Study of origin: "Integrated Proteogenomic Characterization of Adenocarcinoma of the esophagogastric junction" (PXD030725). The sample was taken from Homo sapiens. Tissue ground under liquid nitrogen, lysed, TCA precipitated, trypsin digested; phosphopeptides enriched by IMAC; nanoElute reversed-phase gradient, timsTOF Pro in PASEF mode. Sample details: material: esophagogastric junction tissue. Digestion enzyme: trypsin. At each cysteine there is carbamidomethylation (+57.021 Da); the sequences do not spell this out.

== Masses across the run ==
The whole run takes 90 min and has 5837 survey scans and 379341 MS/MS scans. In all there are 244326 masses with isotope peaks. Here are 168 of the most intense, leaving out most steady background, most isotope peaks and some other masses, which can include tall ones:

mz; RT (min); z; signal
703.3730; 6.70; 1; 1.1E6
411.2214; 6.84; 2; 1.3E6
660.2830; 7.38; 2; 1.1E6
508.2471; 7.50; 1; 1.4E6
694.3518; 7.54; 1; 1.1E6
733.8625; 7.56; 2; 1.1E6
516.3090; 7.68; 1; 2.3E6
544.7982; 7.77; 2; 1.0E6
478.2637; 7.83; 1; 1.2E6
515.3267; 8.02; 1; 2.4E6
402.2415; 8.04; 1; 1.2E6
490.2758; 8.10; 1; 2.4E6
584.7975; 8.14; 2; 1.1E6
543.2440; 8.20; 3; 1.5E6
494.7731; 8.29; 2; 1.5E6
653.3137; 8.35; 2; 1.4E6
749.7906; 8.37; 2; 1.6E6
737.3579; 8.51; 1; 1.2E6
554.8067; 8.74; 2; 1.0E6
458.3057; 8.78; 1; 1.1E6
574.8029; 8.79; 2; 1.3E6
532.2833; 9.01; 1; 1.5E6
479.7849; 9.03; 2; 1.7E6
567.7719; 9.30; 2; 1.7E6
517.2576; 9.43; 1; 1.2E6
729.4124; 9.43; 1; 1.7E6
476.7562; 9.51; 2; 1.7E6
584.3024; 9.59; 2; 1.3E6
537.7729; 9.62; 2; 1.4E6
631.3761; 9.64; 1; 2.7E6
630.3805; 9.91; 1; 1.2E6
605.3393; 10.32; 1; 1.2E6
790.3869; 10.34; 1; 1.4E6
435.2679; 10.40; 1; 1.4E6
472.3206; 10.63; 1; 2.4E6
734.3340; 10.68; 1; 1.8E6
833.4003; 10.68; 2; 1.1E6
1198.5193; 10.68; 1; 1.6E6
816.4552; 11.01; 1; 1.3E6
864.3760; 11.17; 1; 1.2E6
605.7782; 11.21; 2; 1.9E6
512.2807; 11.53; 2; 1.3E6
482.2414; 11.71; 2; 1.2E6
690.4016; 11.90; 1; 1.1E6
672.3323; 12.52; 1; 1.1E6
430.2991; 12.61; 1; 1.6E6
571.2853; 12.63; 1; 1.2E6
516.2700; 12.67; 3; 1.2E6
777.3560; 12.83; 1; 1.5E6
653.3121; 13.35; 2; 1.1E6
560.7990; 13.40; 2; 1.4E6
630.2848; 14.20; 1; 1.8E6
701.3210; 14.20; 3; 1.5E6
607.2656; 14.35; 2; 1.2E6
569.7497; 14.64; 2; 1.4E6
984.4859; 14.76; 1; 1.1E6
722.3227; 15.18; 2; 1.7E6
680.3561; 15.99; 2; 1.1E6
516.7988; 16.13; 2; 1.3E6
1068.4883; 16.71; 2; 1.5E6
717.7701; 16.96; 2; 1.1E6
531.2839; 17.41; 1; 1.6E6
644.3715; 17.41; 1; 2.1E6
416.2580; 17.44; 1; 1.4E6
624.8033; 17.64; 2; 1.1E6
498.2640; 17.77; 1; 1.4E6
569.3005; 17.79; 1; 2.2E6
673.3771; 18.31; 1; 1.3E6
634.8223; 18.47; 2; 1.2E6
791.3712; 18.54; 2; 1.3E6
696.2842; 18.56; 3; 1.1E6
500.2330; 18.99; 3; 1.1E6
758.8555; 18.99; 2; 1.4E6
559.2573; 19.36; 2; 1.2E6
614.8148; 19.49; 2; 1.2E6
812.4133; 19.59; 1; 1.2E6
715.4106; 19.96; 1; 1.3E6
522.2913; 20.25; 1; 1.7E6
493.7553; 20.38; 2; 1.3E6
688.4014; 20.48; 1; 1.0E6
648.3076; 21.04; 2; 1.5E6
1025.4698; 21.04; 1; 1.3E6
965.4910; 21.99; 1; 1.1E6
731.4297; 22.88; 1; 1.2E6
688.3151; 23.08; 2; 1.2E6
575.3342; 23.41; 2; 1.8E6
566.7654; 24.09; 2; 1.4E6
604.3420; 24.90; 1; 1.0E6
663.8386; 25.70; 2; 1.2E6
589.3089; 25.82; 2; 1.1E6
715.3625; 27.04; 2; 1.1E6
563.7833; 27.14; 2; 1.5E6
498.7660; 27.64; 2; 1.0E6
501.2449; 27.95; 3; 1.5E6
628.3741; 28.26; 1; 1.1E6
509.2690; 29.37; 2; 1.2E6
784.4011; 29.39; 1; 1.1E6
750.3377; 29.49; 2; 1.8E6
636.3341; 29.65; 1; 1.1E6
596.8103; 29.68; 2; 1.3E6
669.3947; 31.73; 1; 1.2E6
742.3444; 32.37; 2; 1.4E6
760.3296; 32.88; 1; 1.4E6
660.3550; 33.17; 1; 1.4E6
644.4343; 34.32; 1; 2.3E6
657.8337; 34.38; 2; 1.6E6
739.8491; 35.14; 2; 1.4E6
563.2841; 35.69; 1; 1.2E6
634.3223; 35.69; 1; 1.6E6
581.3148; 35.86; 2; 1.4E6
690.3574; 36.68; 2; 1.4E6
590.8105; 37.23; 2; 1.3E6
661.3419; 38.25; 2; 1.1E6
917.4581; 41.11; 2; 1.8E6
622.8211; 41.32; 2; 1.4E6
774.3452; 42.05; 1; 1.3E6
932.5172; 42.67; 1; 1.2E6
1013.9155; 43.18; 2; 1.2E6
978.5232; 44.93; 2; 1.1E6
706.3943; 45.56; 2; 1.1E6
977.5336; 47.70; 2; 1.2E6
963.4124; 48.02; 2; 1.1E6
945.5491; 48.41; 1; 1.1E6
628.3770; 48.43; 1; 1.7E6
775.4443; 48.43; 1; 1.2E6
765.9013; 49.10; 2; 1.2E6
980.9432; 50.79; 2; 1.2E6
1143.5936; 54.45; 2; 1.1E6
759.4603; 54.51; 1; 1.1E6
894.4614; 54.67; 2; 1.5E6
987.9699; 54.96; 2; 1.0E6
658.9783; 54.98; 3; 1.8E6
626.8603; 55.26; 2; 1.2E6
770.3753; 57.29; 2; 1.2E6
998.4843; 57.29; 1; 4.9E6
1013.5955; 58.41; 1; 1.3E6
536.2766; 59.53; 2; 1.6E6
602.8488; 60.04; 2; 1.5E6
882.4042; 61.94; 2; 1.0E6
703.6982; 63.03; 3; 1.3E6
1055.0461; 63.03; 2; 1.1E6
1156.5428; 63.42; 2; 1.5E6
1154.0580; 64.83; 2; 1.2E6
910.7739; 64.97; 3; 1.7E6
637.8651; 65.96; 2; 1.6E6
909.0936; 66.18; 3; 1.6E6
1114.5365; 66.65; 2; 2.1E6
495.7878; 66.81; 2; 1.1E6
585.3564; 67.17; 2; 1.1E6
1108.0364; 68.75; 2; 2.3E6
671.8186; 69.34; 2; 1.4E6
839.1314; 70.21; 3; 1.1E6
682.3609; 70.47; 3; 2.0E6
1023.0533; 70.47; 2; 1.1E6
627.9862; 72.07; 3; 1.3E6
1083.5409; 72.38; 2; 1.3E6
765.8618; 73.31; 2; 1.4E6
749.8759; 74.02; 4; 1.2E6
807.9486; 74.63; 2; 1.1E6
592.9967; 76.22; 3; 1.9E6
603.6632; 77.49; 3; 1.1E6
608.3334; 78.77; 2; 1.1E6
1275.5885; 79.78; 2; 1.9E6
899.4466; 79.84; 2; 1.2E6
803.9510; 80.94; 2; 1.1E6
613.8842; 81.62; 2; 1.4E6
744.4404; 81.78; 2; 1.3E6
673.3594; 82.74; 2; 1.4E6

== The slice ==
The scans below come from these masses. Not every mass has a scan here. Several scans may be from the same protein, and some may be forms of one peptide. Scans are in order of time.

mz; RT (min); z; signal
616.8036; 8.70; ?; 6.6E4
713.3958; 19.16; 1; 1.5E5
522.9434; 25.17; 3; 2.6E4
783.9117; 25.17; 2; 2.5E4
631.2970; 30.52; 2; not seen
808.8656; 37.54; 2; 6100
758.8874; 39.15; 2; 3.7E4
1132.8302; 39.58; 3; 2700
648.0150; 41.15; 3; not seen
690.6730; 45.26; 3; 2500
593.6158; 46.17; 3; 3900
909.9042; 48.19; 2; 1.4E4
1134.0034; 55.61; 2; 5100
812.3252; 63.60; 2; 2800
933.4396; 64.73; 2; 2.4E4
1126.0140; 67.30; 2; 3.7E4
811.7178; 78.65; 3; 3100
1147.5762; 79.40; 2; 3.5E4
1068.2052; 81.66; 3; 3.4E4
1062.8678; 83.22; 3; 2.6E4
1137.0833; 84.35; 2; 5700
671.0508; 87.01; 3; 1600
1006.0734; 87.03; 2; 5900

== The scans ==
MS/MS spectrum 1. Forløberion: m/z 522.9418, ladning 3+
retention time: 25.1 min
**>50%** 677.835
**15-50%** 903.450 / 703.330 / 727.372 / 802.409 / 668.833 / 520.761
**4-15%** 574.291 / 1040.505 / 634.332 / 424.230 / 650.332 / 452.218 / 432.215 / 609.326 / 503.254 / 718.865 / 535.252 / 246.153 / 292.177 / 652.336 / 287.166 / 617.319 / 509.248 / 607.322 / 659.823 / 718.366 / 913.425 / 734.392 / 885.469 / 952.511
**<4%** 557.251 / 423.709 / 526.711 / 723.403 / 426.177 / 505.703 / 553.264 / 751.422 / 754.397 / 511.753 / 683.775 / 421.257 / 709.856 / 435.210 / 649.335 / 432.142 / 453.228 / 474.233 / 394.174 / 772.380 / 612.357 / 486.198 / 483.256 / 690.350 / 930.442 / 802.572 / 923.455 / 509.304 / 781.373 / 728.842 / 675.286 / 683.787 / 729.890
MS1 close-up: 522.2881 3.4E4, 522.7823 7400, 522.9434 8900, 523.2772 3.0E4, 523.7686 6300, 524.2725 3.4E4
Candidates:
1. LVGSGLHTVEAAGEAR: almost certain
Annotation: y14++ (677.835) | y9 (903.450) | y7 (703.330) | y15++ (727.372) | y8 (802.409) | y14-H2O++ (668.833) | y10++ (520.761) | y6 (574.291) | y10 (1040.505) | y4 (432.215) | y5 (503.254) | y15-NH3++ (718.865) | y2 (246.153) | b14-H2O++ (652.336) | y15-H2O++ (718.366) | y10-H2O++ (511.753) | y13++ (649.335) | b6-H2O (509.304)

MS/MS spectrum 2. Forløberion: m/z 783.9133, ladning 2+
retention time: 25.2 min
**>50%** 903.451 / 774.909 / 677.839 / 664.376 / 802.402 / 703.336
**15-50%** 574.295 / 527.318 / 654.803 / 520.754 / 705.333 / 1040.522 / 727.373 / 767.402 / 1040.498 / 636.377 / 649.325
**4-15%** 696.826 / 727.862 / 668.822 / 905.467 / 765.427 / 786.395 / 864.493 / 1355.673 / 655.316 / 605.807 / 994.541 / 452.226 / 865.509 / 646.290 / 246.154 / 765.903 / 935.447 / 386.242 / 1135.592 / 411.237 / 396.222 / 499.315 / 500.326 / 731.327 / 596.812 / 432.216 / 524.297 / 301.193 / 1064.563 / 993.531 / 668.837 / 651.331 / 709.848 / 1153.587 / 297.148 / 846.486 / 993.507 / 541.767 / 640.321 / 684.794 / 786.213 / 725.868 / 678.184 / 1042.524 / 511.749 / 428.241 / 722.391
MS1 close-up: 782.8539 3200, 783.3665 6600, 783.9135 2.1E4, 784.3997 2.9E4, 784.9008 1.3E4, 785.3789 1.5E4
Same neutral mass as scan 1, in a different charge state and at about the same time. The peaks in common include that scan's y7, y8, y9, y10, y10++, y13++, y14++ and y15++.
Candidates:
1. LVGSGLHTVEAAGEAR: almost certain
Annotation: y9 (903.451) | precursor-H2O++ (774.909) | y14++ (677.839) | b7 (664.376) | y8 (802.402) | y7 (703.336) | y6 (574.295) | b6 (527.318) | y10++ (520.754) | y10 (1040.522) | y15++ (727.373) | a7 (636.377) | y13++ (649.325) | b8 (765.427) | b9 (864.493) | y12++ (605.807) | y9++ (452.226) | y2 (246.154) | b12 (1135.592) | b5-H2O (396.222) | b13++ (596.812) | y4 (432.216) | b11 (1064.563) | b10 (993.531) | y14-H2O++ (668.837) | y11 (1153.587) | b9-H2O (846.486) | y13-H2O++ (640.321) | y10-H2O++ (511.749)

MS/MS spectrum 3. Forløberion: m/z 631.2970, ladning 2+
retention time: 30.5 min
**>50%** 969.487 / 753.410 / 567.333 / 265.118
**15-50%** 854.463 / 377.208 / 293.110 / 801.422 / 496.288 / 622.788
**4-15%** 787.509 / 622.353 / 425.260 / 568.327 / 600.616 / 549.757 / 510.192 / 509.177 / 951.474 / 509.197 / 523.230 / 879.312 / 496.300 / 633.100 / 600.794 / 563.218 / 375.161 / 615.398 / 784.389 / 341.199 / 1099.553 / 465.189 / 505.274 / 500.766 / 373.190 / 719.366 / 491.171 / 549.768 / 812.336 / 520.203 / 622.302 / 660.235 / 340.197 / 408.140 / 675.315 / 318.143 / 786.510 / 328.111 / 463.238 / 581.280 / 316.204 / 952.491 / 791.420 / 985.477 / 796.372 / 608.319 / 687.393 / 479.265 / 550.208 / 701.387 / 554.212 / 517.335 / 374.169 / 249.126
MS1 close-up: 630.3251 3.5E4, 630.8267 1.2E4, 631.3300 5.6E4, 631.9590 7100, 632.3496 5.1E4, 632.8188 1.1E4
Candidates:
1. YEDTWAALHR: almost certain
Annotation: y8 (969.487) | y6 (753.410) | y5 (567.333) | a2 (265.118) | y7 (854.463) | y6++ (377.208) | b2 (293.110) | precursor-NH3++ (622.788) | y3 (425.260) | y8-H2O (951.474) | y4 (496.300) | b4-H2O (491.171) | y9++ (549.768) | precursor-H2O++ (622.302) | b3 (408.140) | y4-NH3 (479.265)

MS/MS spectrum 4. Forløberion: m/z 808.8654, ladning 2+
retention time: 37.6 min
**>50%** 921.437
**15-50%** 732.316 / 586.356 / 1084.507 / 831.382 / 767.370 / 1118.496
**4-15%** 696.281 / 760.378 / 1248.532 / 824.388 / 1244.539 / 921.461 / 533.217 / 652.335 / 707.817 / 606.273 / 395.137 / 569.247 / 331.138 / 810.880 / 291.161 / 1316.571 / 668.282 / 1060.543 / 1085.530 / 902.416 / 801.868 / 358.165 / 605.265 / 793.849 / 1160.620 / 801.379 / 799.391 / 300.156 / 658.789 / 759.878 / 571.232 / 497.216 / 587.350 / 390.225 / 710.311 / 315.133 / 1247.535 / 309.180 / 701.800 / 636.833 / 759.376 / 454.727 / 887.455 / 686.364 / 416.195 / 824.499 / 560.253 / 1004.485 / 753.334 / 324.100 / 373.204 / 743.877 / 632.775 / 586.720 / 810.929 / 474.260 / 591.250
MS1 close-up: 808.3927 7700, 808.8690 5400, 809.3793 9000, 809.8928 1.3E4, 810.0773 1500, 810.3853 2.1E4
Candidates:
1. AMVACYPGN[Deamidated]GTGYVR: almost certain
Annotation: y9 (921.437) | y10 (1084.507) | y7 (767.370) | b6 (696.281) | y8 (824.388) | y11 (1244.539) | b5 (533.217) | y6 (652.335) | y13++ (707.817) | internal-ACY (395.137) | a6 (668.282)

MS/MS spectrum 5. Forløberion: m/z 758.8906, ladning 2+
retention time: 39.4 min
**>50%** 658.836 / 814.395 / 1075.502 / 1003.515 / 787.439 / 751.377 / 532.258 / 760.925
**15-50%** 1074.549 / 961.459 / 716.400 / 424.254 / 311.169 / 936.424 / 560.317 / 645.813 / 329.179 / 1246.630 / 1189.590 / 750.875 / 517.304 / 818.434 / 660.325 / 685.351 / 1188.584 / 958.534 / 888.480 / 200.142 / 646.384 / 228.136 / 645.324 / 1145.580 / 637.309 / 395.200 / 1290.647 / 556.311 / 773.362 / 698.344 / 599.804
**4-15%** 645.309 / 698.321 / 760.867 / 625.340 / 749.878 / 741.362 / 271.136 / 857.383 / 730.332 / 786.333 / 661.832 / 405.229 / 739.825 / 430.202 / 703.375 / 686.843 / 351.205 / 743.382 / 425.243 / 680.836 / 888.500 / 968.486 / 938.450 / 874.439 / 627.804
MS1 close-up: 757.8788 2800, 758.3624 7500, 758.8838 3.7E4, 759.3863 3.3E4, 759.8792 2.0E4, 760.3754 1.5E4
Candidates:
1. NITLNFGPQHPAAH: almost certain
Annotation: y8 (814.395) | y10 (1075.502) | y5 (532.258) | y9 (961.459) | b4-H2O (424.254) | b3-H2O (311.169) | b3 (329.179) | y11 iso1 (1189.590) | y6 (660.325) | y11 (1188.584) | a2 (200.142) | b2 (228.136) | y12++ (645.324) | b12-NH3++ (637.309) | y4 (395.200) | b12 (1290.647) | b5 (556.311) | precursor-H2O++ (749.878) | b6 (703.375) | b7-NH3 (743.382) | b4-NH3 (425.243) | b9-NH3 (968.486)

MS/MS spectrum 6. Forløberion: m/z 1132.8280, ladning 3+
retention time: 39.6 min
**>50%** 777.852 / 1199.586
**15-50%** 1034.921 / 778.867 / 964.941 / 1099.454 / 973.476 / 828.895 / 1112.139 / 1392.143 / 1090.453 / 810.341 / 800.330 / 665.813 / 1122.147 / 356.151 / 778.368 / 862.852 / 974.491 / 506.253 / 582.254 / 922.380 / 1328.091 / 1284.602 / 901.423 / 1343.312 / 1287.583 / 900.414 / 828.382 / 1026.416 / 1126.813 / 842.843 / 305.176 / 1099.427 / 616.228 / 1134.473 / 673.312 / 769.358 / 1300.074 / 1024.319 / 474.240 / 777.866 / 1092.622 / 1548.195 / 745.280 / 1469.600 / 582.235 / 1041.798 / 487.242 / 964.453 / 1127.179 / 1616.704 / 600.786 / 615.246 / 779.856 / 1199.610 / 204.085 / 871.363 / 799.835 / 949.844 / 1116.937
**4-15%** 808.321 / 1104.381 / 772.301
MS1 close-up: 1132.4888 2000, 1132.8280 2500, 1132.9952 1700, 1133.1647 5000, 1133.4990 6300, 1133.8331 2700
Candidates:
1. ASDPDEAGGPEGSEAVQSGTPEEPEPELEAEASK: about even
Annotation: y11 (1199.586) | y9 (973.476) | y14++ iso1 (778.368) | y17++ (900.414) | y15++ (828.382) | b11 (1026.416) | precursor-H2O+++ (1126.813) | y3 (305.176) | y14-NH3++ (769.358) | y14++ (777.866) | b16 (1469.600) | y31+++ (1041.798) | y9++ (487.242) | y18++ (964.453)

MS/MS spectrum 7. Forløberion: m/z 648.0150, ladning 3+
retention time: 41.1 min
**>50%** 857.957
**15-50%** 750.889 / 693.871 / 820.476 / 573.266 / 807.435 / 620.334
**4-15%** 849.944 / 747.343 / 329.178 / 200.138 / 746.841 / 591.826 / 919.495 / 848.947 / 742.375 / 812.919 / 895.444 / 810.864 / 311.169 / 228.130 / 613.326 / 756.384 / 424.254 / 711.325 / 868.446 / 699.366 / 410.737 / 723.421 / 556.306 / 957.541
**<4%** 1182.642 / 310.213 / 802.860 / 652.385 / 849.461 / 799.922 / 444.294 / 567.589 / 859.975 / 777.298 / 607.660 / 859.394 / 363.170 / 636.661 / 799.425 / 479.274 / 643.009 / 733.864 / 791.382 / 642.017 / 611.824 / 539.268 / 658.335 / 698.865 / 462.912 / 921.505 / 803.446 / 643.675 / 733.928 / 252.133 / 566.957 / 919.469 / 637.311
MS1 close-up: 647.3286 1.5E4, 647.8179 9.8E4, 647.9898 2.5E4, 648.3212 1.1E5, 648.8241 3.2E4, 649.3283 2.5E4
Compared with scan 5, this peptide measures about 425.26 Da heavier. The peaks in common include that scan's b2, b3 and b5. Shifted by that mass, divided by the ion's charge: scan 5's y4 to 820.476 (y8 here), y12++ to 857.957 (y16++ here).
Candidates:
1. NITLNFGPQHPAAHGVLR: almost certain
Annotation: y16++ (857.957) | y14++ (750.889) | y13++ (693.871) | y8 (820.476) | y15++ (807.435) | y12++ (620.334) | b3 (329.178) | a2 (200.138) | y11++ (591.826) | y16-H2O++ (848.947) | b7-H2O (742.375) | b3-H2O (311.169) | b2 (228.130) | b4-H2O (424.254) | y8++ (410.737) | y7 (723.421) | b5 (556.306) | y9 (957.541) | y11 (1182.642) | y6 (652.385) | y4 (444.294) | y9++ (479.274) | precursor-H2O+++ (642.017) | y12-NH3++ (611.824) | y8-NH3 (803.446) | b12-NH3++ (637.311)

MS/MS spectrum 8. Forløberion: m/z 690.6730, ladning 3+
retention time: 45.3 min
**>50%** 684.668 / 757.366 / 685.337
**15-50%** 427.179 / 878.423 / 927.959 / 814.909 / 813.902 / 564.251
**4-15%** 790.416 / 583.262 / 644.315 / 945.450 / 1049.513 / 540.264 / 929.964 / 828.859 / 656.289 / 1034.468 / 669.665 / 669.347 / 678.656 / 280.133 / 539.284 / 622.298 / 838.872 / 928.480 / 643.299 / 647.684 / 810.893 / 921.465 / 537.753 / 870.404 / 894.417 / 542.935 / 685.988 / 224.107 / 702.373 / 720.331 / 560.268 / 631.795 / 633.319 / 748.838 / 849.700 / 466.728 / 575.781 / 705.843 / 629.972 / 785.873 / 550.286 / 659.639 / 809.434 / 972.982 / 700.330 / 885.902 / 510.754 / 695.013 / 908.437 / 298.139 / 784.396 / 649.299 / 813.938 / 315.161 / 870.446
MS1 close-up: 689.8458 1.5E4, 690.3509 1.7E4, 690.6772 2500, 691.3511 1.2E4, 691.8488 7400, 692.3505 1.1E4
Candidates:
1. QSVELPETHQMLLQTCR: almost certain
Annotation: precursor-H2O+++ (684.668) | y12++ (757.366) | b4-NH3 (427.179) | y14++ (878.423) | y15++ (927.959) | y13++ (813.902) | y4 (564.251) | y6 (790.416) | y10++ (644.315) | y8 (1049.513) | b5-NH3 (540.264) | b5-H2O (539.284) | y7 (921.465) | b11-H2O++ (631.795) | y12-NH3++ (748.838) | y11-NH3++ (700.330) | b3-NH3 (298.139) | b3 (315.161)

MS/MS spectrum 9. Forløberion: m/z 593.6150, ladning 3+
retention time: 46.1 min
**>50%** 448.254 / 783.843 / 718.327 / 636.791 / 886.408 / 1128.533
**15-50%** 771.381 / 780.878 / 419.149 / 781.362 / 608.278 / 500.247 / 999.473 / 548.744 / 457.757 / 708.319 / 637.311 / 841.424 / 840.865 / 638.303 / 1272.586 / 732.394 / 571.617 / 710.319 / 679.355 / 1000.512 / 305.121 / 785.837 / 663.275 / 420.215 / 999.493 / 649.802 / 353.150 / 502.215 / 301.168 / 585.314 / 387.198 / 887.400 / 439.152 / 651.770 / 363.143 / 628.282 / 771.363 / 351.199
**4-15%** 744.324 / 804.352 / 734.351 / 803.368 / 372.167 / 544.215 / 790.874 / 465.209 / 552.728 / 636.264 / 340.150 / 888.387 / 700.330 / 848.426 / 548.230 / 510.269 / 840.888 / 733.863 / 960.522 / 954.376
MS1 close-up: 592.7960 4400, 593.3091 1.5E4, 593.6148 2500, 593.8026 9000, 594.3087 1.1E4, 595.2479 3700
Candidates:
1. VLMYGSELDADHPGFK: almost certain
Annotation: y4 (448.254) | y14++ (783.843) | y13++ (718.327) | y12++ (636.791) | y8 (886.408) | y10 (1128.533) | y7 (771.381) | y11++ (608.278) | y9++ (500.247) | y12 (1272.586) | y9 (999.493) | y5 (585.314) | y12-NH3++ (628.282) | y3 (351.199) | y6 (700.330)

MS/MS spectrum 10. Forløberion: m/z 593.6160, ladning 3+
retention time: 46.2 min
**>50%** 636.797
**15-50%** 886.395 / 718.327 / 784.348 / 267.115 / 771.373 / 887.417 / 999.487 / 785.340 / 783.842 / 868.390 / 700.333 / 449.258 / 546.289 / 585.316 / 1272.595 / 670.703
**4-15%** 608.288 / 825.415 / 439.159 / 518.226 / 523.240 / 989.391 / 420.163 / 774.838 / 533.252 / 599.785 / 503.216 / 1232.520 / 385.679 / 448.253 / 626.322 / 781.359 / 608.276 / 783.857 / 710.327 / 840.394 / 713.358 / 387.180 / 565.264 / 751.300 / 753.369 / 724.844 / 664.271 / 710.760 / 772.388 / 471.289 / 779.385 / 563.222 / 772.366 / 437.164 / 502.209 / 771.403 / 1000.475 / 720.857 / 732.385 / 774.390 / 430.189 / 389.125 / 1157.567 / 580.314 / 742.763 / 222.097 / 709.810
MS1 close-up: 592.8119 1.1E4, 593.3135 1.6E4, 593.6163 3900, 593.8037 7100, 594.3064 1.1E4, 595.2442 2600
The same precursor as scan 9 and at about the same time. The peaks in common include that scan's y7, y8, y9, y11++, y12, y12++, y13++ and y14++.
Candidates:
1. VLMYGSELDADHPGFK: almost certain
Annotation: y12++ (636.797) | y8 (886.395) | y13++ (718.327) | y14++ iso1 (784.348) | y7 (771.373) | y9 (999.487) | y14++ (783.842) | y8-H2O (868.390) | y6 (700.333) | y5 (585.316) | y12 (1272.595) | y11++ (608.288) | internal-DADH (439.159) | y14-H2O++ (774.838) | y4 (448.253) | y15++ (840.394) | y7-H2O (753.369) | internal-YGSE (437.164) | y13-NH3++ (709.810)

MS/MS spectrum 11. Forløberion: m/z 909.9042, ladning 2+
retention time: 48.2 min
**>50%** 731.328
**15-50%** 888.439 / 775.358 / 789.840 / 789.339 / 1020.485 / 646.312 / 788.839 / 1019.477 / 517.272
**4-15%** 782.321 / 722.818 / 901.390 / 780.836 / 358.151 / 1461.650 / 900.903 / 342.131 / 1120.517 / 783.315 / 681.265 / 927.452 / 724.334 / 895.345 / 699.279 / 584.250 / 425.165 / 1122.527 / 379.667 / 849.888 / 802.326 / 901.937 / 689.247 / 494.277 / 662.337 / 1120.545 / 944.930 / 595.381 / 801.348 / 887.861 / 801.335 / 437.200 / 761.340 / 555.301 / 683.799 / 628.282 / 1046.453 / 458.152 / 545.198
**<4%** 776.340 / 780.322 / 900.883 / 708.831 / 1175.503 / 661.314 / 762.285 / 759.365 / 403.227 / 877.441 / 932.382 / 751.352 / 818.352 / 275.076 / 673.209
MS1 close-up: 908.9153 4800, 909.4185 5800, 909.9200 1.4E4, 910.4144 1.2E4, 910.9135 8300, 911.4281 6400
Candidates: no confident match

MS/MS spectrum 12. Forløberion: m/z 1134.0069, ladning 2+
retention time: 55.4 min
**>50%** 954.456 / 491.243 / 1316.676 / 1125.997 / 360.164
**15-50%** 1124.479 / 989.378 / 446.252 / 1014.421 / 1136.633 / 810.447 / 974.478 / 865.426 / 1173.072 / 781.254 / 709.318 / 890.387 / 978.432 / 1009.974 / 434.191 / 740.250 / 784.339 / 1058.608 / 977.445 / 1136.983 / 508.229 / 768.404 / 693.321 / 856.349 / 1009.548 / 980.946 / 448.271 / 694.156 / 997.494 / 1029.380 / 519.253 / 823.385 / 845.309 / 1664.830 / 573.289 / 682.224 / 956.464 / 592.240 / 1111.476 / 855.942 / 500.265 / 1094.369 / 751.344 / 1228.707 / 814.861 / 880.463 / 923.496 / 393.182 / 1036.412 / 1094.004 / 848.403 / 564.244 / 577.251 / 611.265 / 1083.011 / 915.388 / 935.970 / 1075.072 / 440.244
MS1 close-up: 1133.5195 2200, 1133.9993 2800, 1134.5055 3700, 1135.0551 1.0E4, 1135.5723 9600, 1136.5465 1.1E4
Candidates:
1. LDYVSMM[Oxidation]CNEQAYSLAVEK: more likely than not
2. LDYVSM[Oxidation]MCNEQAYSLAVEK: less likely
Localization is not certain.
Annotation, assuming the first: b4 (491.243) | y4 (446.252) | b6 (709.318) | b7 (856.349) | y8 (880.463)

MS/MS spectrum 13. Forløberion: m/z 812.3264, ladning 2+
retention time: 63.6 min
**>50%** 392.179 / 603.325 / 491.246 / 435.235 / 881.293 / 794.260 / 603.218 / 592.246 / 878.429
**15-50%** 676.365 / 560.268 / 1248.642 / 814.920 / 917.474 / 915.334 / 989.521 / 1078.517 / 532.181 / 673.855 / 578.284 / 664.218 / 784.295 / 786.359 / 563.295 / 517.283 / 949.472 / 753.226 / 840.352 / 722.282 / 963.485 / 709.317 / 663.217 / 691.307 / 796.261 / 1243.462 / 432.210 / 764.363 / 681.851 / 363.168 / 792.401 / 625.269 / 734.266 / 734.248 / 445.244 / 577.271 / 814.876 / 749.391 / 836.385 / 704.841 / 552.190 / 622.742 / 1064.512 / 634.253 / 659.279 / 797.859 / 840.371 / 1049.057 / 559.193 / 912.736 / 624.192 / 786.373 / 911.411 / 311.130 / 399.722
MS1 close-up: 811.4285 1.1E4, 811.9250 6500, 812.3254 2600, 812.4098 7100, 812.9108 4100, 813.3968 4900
Candidates:
1. LDYVSMMCNEQAY: almost certain
Annotation: b3 (392.179) | b4 (491.246) | b5-H2O (560.268) | y7 (915.334) | internal-CNEQ (532.181) | b5 (578.284) | y6 (784.295) | b6 (709.317) | b6-H2O (691.307) | b10 (1243.462) | y3-H2O (363.168) | b7 (840.371)

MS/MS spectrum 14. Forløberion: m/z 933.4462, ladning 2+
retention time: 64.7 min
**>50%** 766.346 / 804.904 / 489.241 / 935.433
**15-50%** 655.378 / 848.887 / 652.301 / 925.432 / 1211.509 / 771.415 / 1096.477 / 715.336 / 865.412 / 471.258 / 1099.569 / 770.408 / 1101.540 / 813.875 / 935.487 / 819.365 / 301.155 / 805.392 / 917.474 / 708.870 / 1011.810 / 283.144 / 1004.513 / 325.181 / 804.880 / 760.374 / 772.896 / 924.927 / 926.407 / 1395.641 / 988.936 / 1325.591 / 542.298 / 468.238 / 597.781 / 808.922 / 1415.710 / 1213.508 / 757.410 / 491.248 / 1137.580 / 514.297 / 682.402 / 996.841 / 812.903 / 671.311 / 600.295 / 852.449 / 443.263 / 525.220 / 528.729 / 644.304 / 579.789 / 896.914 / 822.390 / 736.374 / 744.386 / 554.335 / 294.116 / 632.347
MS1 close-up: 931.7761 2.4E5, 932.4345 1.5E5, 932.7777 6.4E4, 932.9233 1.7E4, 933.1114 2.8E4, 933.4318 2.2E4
Candidates:
1. GIAQTALDCAVNYAENR: almost certain
Annotation: y6 (766.346) | y4 (489.241) | b7 (655.378) | y5 (652.301) | precursor-NH3++ iso1 (925.432) | y10 (1211.509) | y9 (1096.477) | y7 (865.412) | b5 (471.258) | b8 (770.408) | precursor-NH3++ (924.927) | y12 (1395.641) | b6 (542.298) | a6 (514.297) | a5 (443.263)

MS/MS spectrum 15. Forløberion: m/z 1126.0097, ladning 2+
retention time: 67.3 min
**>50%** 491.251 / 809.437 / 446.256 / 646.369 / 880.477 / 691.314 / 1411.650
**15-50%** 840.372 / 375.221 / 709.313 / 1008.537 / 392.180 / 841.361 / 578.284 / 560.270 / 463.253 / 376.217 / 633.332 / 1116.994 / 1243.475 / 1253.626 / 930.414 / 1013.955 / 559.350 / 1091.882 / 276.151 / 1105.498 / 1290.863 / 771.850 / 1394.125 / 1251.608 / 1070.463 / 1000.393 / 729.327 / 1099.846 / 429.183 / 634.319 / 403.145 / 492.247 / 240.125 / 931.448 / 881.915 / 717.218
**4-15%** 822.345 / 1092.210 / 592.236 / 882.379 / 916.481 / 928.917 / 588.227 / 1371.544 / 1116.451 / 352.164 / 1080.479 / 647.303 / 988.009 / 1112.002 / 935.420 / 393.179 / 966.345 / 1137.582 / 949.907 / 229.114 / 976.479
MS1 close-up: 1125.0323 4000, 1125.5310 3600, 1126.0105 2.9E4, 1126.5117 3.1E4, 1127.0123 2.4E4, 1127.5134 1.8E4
Compared with scan 13, this peptide measures about 627.37 Da heavier. The peaks in common include that scan's b3, b4, b5, b6, b7 and b10. Shifted by that mass: that scan's y6 to 1411.650 (y12 here).
Candidates:
1. LDYVSMMCNEQAYSLAVEK: almost certain
Annotation: b4 (491.251) | y7 (809.437) | y4 (446.256) | y6 (646.369) | y8 (880.477) | b6-H2O (691.314) | y12 (1411.650) | b7 (840.372) | y3 (375.221) | b6 (709.313) | y9 (1008.537) | b3 (392.180) | b5 (578.284) | b5-H2O (560.270) | a4 (463.253) | precursor-H2O++ (1116.994) | b10 (1243.475) | y16++ (930.414) | y5 (559.350) | y2 (276.151) | y13++ (771.850) | y11 (1251.608) | b8 (1000.393) | b7-H2O (822.345) | b11 (1371.544) | y10 (1137.582) | b2 (229.114)

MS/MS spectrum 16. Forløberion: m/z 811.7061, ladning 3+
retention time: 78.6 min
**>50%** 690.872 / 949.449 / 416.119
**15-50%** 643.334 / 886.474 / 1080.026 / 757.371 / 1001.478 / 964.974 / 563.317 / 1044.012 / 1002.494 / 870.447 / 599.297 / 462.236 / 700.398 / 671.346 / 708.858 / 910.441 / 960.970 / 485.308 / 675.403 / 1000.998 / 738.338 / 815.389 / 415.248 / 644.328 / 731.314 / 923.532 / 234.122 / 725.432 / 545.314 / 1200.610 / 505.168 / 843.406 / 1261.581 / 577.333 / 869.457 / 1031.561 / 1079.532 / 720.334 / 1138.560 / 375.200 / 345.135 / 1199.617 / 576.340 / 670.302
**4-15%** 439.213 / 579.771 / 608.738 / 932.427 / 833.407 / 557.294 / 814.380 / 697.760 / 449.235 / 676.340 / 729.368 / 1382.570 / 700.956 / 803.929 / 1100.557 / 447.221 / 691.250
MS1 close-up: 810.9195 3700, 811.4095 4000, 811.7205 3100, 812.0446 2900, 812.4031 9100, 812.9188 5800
Candidates:
1. DCASAGELVDSEVVMLSAHWEK: almost certain
Annotation: b4-H2O (416.119) | y20++ iso1 (1080.026) | y6 (757.371) | y8 (1001.478) | y17++ (964.974) | y19++ (1044.012) | y7 (870.447) | y4 (599.297) | y3 (462.236) | y14++ (815.389) | y10 iso1 (1200.610) | b5 (505.168) | y20++ (1079.532) | y10 (1199.617) | y9 (1100.557)
Probable second peptide in the scan: NFLDTFWTNPQIK (2+, m/z 812.42): b3 (375.200) | y4 (485.308) | y6 (700.398) | y7 (886.474)

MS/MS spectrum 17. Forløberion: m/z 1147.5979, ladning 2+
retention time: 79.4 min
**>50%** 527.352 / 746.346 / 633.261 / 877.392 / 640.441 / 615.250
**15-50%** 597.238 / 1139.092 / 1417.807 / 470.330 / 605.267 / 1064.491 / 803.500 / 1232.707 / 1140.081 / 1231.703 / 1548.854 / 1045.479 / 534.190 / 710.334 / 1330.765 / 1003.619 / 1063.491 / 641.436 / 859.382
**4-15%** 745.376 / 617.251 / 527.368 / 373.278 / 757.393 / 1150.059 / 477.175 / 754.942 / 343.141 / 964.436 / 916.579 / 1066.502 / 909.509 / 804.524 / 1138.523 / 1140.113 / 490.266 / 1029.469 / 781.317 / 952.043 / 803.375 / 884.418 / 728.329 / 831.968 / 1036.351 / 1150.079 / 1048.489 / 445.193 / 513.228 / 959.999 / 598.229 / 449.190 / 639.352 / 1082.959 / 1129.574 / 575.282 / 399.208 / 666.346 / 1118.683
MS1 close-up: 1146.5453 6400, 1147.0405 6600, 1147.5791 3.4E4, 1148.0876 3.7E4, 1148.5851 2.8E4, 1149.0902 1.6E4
Candidates:
1. GCASTGVIMSVNNSLYLGPILK: almost certain
Annotation: y5 (527.352) | b8 (746.346) | b7 (633.261) | b9 (877.392) | y6 (640.441) | b7-H2O (615.250) | precursor-NH3++ (1139.092) | y13 (1417.807) | y4 (470.330) | a7 (605.267) | y7 (803.500) | y11 iso1 (1232.707) | y11 (1231.703) | y14 (1548.854) | b11-H2O (1045.479) | b6 (534.190) | y12 (1330.765) | y9 (1003.619) | b11 (1063.491) | b9-H2O (859.382) | y3 (373.278) | b5 (477.175) | b10 (964.436) | y8 (916.579) | y17++ (909.509) | b8-H2O (728.329)

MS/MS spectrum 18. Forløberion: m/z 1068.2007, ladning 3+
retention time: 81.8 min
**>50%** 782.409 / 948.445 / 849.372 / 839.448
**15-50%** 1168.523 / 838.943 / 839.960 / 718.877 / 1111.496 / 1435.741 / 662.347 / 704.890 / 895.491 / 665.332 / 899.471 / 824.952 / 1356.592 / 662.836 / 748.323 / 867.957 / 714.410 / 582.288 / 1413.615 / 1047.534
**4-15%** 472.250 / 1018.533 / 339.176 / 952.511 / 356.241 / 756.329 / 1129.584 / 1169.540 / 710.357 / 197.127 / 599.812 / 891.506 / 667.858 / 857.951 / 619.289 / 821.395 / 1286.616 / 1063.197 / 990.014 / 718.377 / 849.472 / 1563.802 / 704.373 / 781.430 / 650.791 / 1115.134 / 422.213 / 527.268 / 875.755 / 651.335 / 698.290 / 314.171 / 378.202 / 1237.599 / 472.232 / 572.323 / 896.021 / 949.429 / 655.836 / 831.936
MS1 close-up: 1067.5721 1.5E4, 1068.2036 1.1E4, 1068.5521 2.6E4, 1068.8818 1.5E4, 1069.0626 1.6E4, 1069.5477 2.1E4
Candidates:
1. LAASEAATAISHQAIQILGGMGYVTEM[Oxidation]PAER: almost certain
Annotation: b16++ (782.409) | y8 (948.445) | y7 (849.372) | b17++ iso1 (839.448) | y10 (1168.523) | b17++ (838.943) | y9 (1111.496) | b15 (1435.741) | b18++ (895.491) | b10 (899.471) | y12 (1356.592) | y6 (748.323) | y13 (1413.615) | y4 (472.250) | b20++ (952.511) | y5 (619.289) | y24-NH3++ (1286.616) | b15++ (718.377) | b16 (1563.802) | y13-H2O++ (698.290) | b5 (472.232)

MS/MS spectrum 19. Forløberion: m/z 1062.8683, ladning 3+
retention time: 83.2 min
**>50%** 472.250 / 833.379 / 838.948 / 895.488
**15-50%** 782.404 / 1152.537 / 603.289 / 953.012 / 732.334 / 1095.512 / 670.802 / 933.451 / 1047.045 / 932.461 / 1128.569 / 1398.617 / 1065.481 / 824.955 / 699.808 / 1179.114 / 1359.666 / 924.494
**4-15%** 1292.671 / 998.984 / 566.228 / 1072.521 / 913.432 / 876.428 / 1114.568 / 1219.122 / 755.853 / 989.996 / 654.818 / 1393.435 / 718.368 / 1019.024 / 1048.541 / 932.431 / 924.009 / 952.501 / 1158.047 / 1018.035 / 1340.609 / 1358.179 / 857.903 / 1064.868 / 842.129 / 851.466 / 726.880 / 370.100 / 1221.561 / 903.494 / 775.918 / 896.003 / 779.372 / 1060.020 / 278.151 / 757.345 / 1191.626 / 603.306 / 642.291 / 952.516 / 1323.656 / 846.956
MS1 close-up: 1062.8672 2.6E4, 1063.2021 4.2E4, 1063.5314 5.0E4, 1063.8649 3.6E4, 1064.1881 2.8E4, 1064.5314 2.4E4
Against scan 18, this peptide measures about 16.00 Da lighter. The peaks in common include that scan's b16++, b17++, b18++, b20++ and y4. Shifted by that mass: that scan's y5 to 603.289, y6 to 732.334, y7 to 833.379, y8 to 932.461, y9 to 1095.512.
Candidates:
1. LAASEAATAISHQAIQILGGMGYVTEMPAER: highly likely
Annotation: y4 (472.250) | y7 (833.379) | b17++ (838.948) | b18++ (895.488) | b16++ (782.404) | y10 (1152.537) | y5 (603.289) | y6 (732.334) | y9 (1095.512) | y12++ (670.802) | y8 (932.461) | b26++ (1292.671) | y16++ (876.428) | b25-H2O++ (1219.122) | y14++ (755.853) | b19++ (924.009) | b21++ (1018.035) | y12 (1340.609) | b27++ (1358.179) | y11++ (642.291) | b20++ (952.516)

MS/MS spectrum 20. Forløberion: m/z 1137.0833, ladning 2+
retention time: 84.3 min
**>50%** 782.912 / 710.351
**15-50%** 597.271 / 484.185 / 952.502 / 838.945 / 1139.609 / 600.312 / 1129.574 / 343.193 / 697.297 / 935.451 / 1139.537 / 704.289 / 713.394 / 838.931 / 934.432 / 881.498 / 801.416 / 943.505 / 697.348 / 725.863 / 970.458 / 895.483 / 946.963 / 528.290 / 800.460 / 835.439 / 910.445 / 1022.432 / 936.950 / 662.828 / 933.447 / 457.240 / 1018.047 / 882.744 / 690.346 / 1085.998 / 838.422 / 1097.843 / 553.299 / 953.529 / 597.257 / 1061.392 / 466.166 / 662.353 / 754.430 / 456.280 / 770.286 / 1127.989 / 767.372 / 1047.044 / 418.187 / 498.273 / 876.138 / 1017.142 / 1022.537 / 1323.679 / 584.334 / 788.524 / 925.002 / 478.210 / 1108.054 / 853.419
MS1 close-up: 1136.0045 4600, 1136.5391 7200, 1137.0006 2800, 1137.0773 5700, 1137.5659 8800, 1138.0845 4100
Candidates:
1. LAASEAATAISHQAIQILGGMGY: less likely
Annotation: y7 (710.351) | y6 (597.271) | y5 (484.185) | b20++ (952.502) | b17++ (838.945) | b4 (343.193) | b20-H2O++ (943.505) | b8-H2O (697.348) | b18++ (895.483) | b21++ (1018.047) | y8 (838.422) | y10 (1022.537)

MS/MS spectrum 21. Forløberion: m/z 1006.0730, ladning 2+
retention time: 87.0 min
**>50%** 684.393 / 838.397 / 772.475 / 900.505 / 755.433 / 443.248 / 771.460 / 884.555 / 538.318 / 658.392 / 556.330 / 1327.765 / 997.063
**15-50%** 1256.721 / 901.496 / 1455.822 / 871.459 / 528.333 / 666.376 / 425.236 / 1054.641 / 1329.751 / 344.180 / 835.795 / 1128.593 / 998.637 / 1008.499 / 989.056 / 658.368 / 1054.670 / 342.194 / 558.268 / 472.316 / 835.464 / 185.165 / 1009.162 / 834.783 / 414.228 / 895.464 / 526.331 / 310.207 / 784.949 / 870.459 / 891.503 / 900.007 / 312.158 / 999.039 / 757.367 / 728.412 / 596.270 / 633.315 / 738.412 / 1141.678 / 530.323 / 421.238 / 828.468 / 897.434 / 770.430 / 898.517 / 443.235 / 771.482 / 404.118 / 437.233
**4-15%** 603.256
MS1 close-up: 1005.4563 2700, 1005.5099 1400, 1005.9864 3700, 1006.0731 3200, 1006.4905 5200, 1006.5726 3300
Candidates:
1. LVETLQADSGLLLDALLAR: almost certain
Annotation: b6 (684.393) | b7 (755.433) | b4 (443.248) | y8 (884.555) | b5-H2O (538.318) | y6 (658.392) | b5 (556.330) | y13 (1327.765) | precursor-H2O++ (997.063) | y12 (1256.721) | y14 (1455.822) | b6-H2O (666.376) | b4-H2O (425.236) | internal-ETL (344.180) | y10 (1054.670) | y4 (472.316) | y16++ (835.464) | a2 (185.165) | y5-NH3 (526.331) | y15++ (784.949) | b8 (870.459) | y17-NH3++ (891.503) | y17++ (900.007) | y14++ (728.412) | b7-NH3 (738.412) | y11 (1141.678) | y7 (771.482)

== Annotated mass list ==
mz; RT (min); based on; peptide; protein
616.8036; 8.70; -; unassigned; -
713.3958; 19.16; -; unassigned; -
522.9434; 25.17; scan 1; LVGSGLHTVEAAGEAR; EMILIN1
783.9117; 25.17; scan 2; LVGSGLHTVEAAGEAR; EMILIN1
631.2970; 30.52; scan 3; YEDTWAALHR; DTNBP1
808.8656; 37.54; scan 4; AMVACYPGN[Deamidated]GTGYVR; EGLN1 (or a close relative)
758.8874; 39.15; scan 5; NITLNFGPQHPAAH; NDUFS2
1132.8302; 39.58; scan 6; ASDPDEAGGPEGSEAVQSGTPEEPEPELEAEASK (uncertain); NOL3, if the peptide is right
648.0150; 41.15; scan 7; NITLNFGPQHPAAHGVLR; NDUFS2
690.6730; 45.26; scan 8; QSVELPETHQMLLQTCR; ACADS
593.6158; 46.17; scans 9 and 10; VLMYGSELDADHPGFK; TPH1 (or a close relative)
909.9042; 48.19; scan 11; unassigned; -
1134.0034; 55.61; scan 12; LDYVSMM[Oxidation]CNEQAYSLAVEK (site uncertain); NDUFS2
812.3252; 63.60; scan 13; LDYVSMMCNEQAY; NDUFS2
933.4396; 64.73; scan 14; GIAQTALDCAVNYAENR; ACADS
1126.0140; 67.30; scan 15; LDYVSMMCNEQAYSLAVEK; NDUFS2
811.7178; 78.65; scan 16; DCASAGELVDSEVVMLSAHWEK; DTNBP1
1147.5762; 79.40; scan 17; GCASTGVIMSVNNSLYLGPILK; ACADS
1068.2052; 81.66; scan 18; LAASEAATAISHQAIQILGGMGYVTEM[Oxidation]PAER; ACADS
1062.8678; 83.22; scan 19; LAASEAATAISHQAIQILGGMGYVTEMPAER; ACADS
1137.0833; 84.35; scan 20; LAASEAATAISHQAIQILGGMGY (only a guess); ACADS, if the peptide is right
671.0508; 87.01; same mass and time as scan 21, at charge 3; LVETLQADSGLLLDALLAR; NOL3
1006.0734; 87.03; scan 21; LVETLQADSGLLLDALLAR; NOL3

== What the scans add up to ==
- Scans 3 and 16: 2 peptides of Dysbindin (DTNBP1, Q96EV8). These scans cover residues 55-64 and 68-89 of its 351 residues.
- Scans 5, 7, 12, 13 and 15: 4 peptides of NADH dehydrogenase [ubiquinone] iron-sulfur protein 2, mitochondrial (NDUFS2, O75306). These scans cover residues 79-96 and 139-157 of its 463 residues.
- Scans 8, 14, 17, 18 and 19: 4 peptides of Short-chain specific acyl-CoA dehydrogenase, mitochondrial (ACADS, P16219). These scans cover residues 30-46, 108-129, 281-297 and 350-380 of its 412 residues. Scan 20 may belong here too.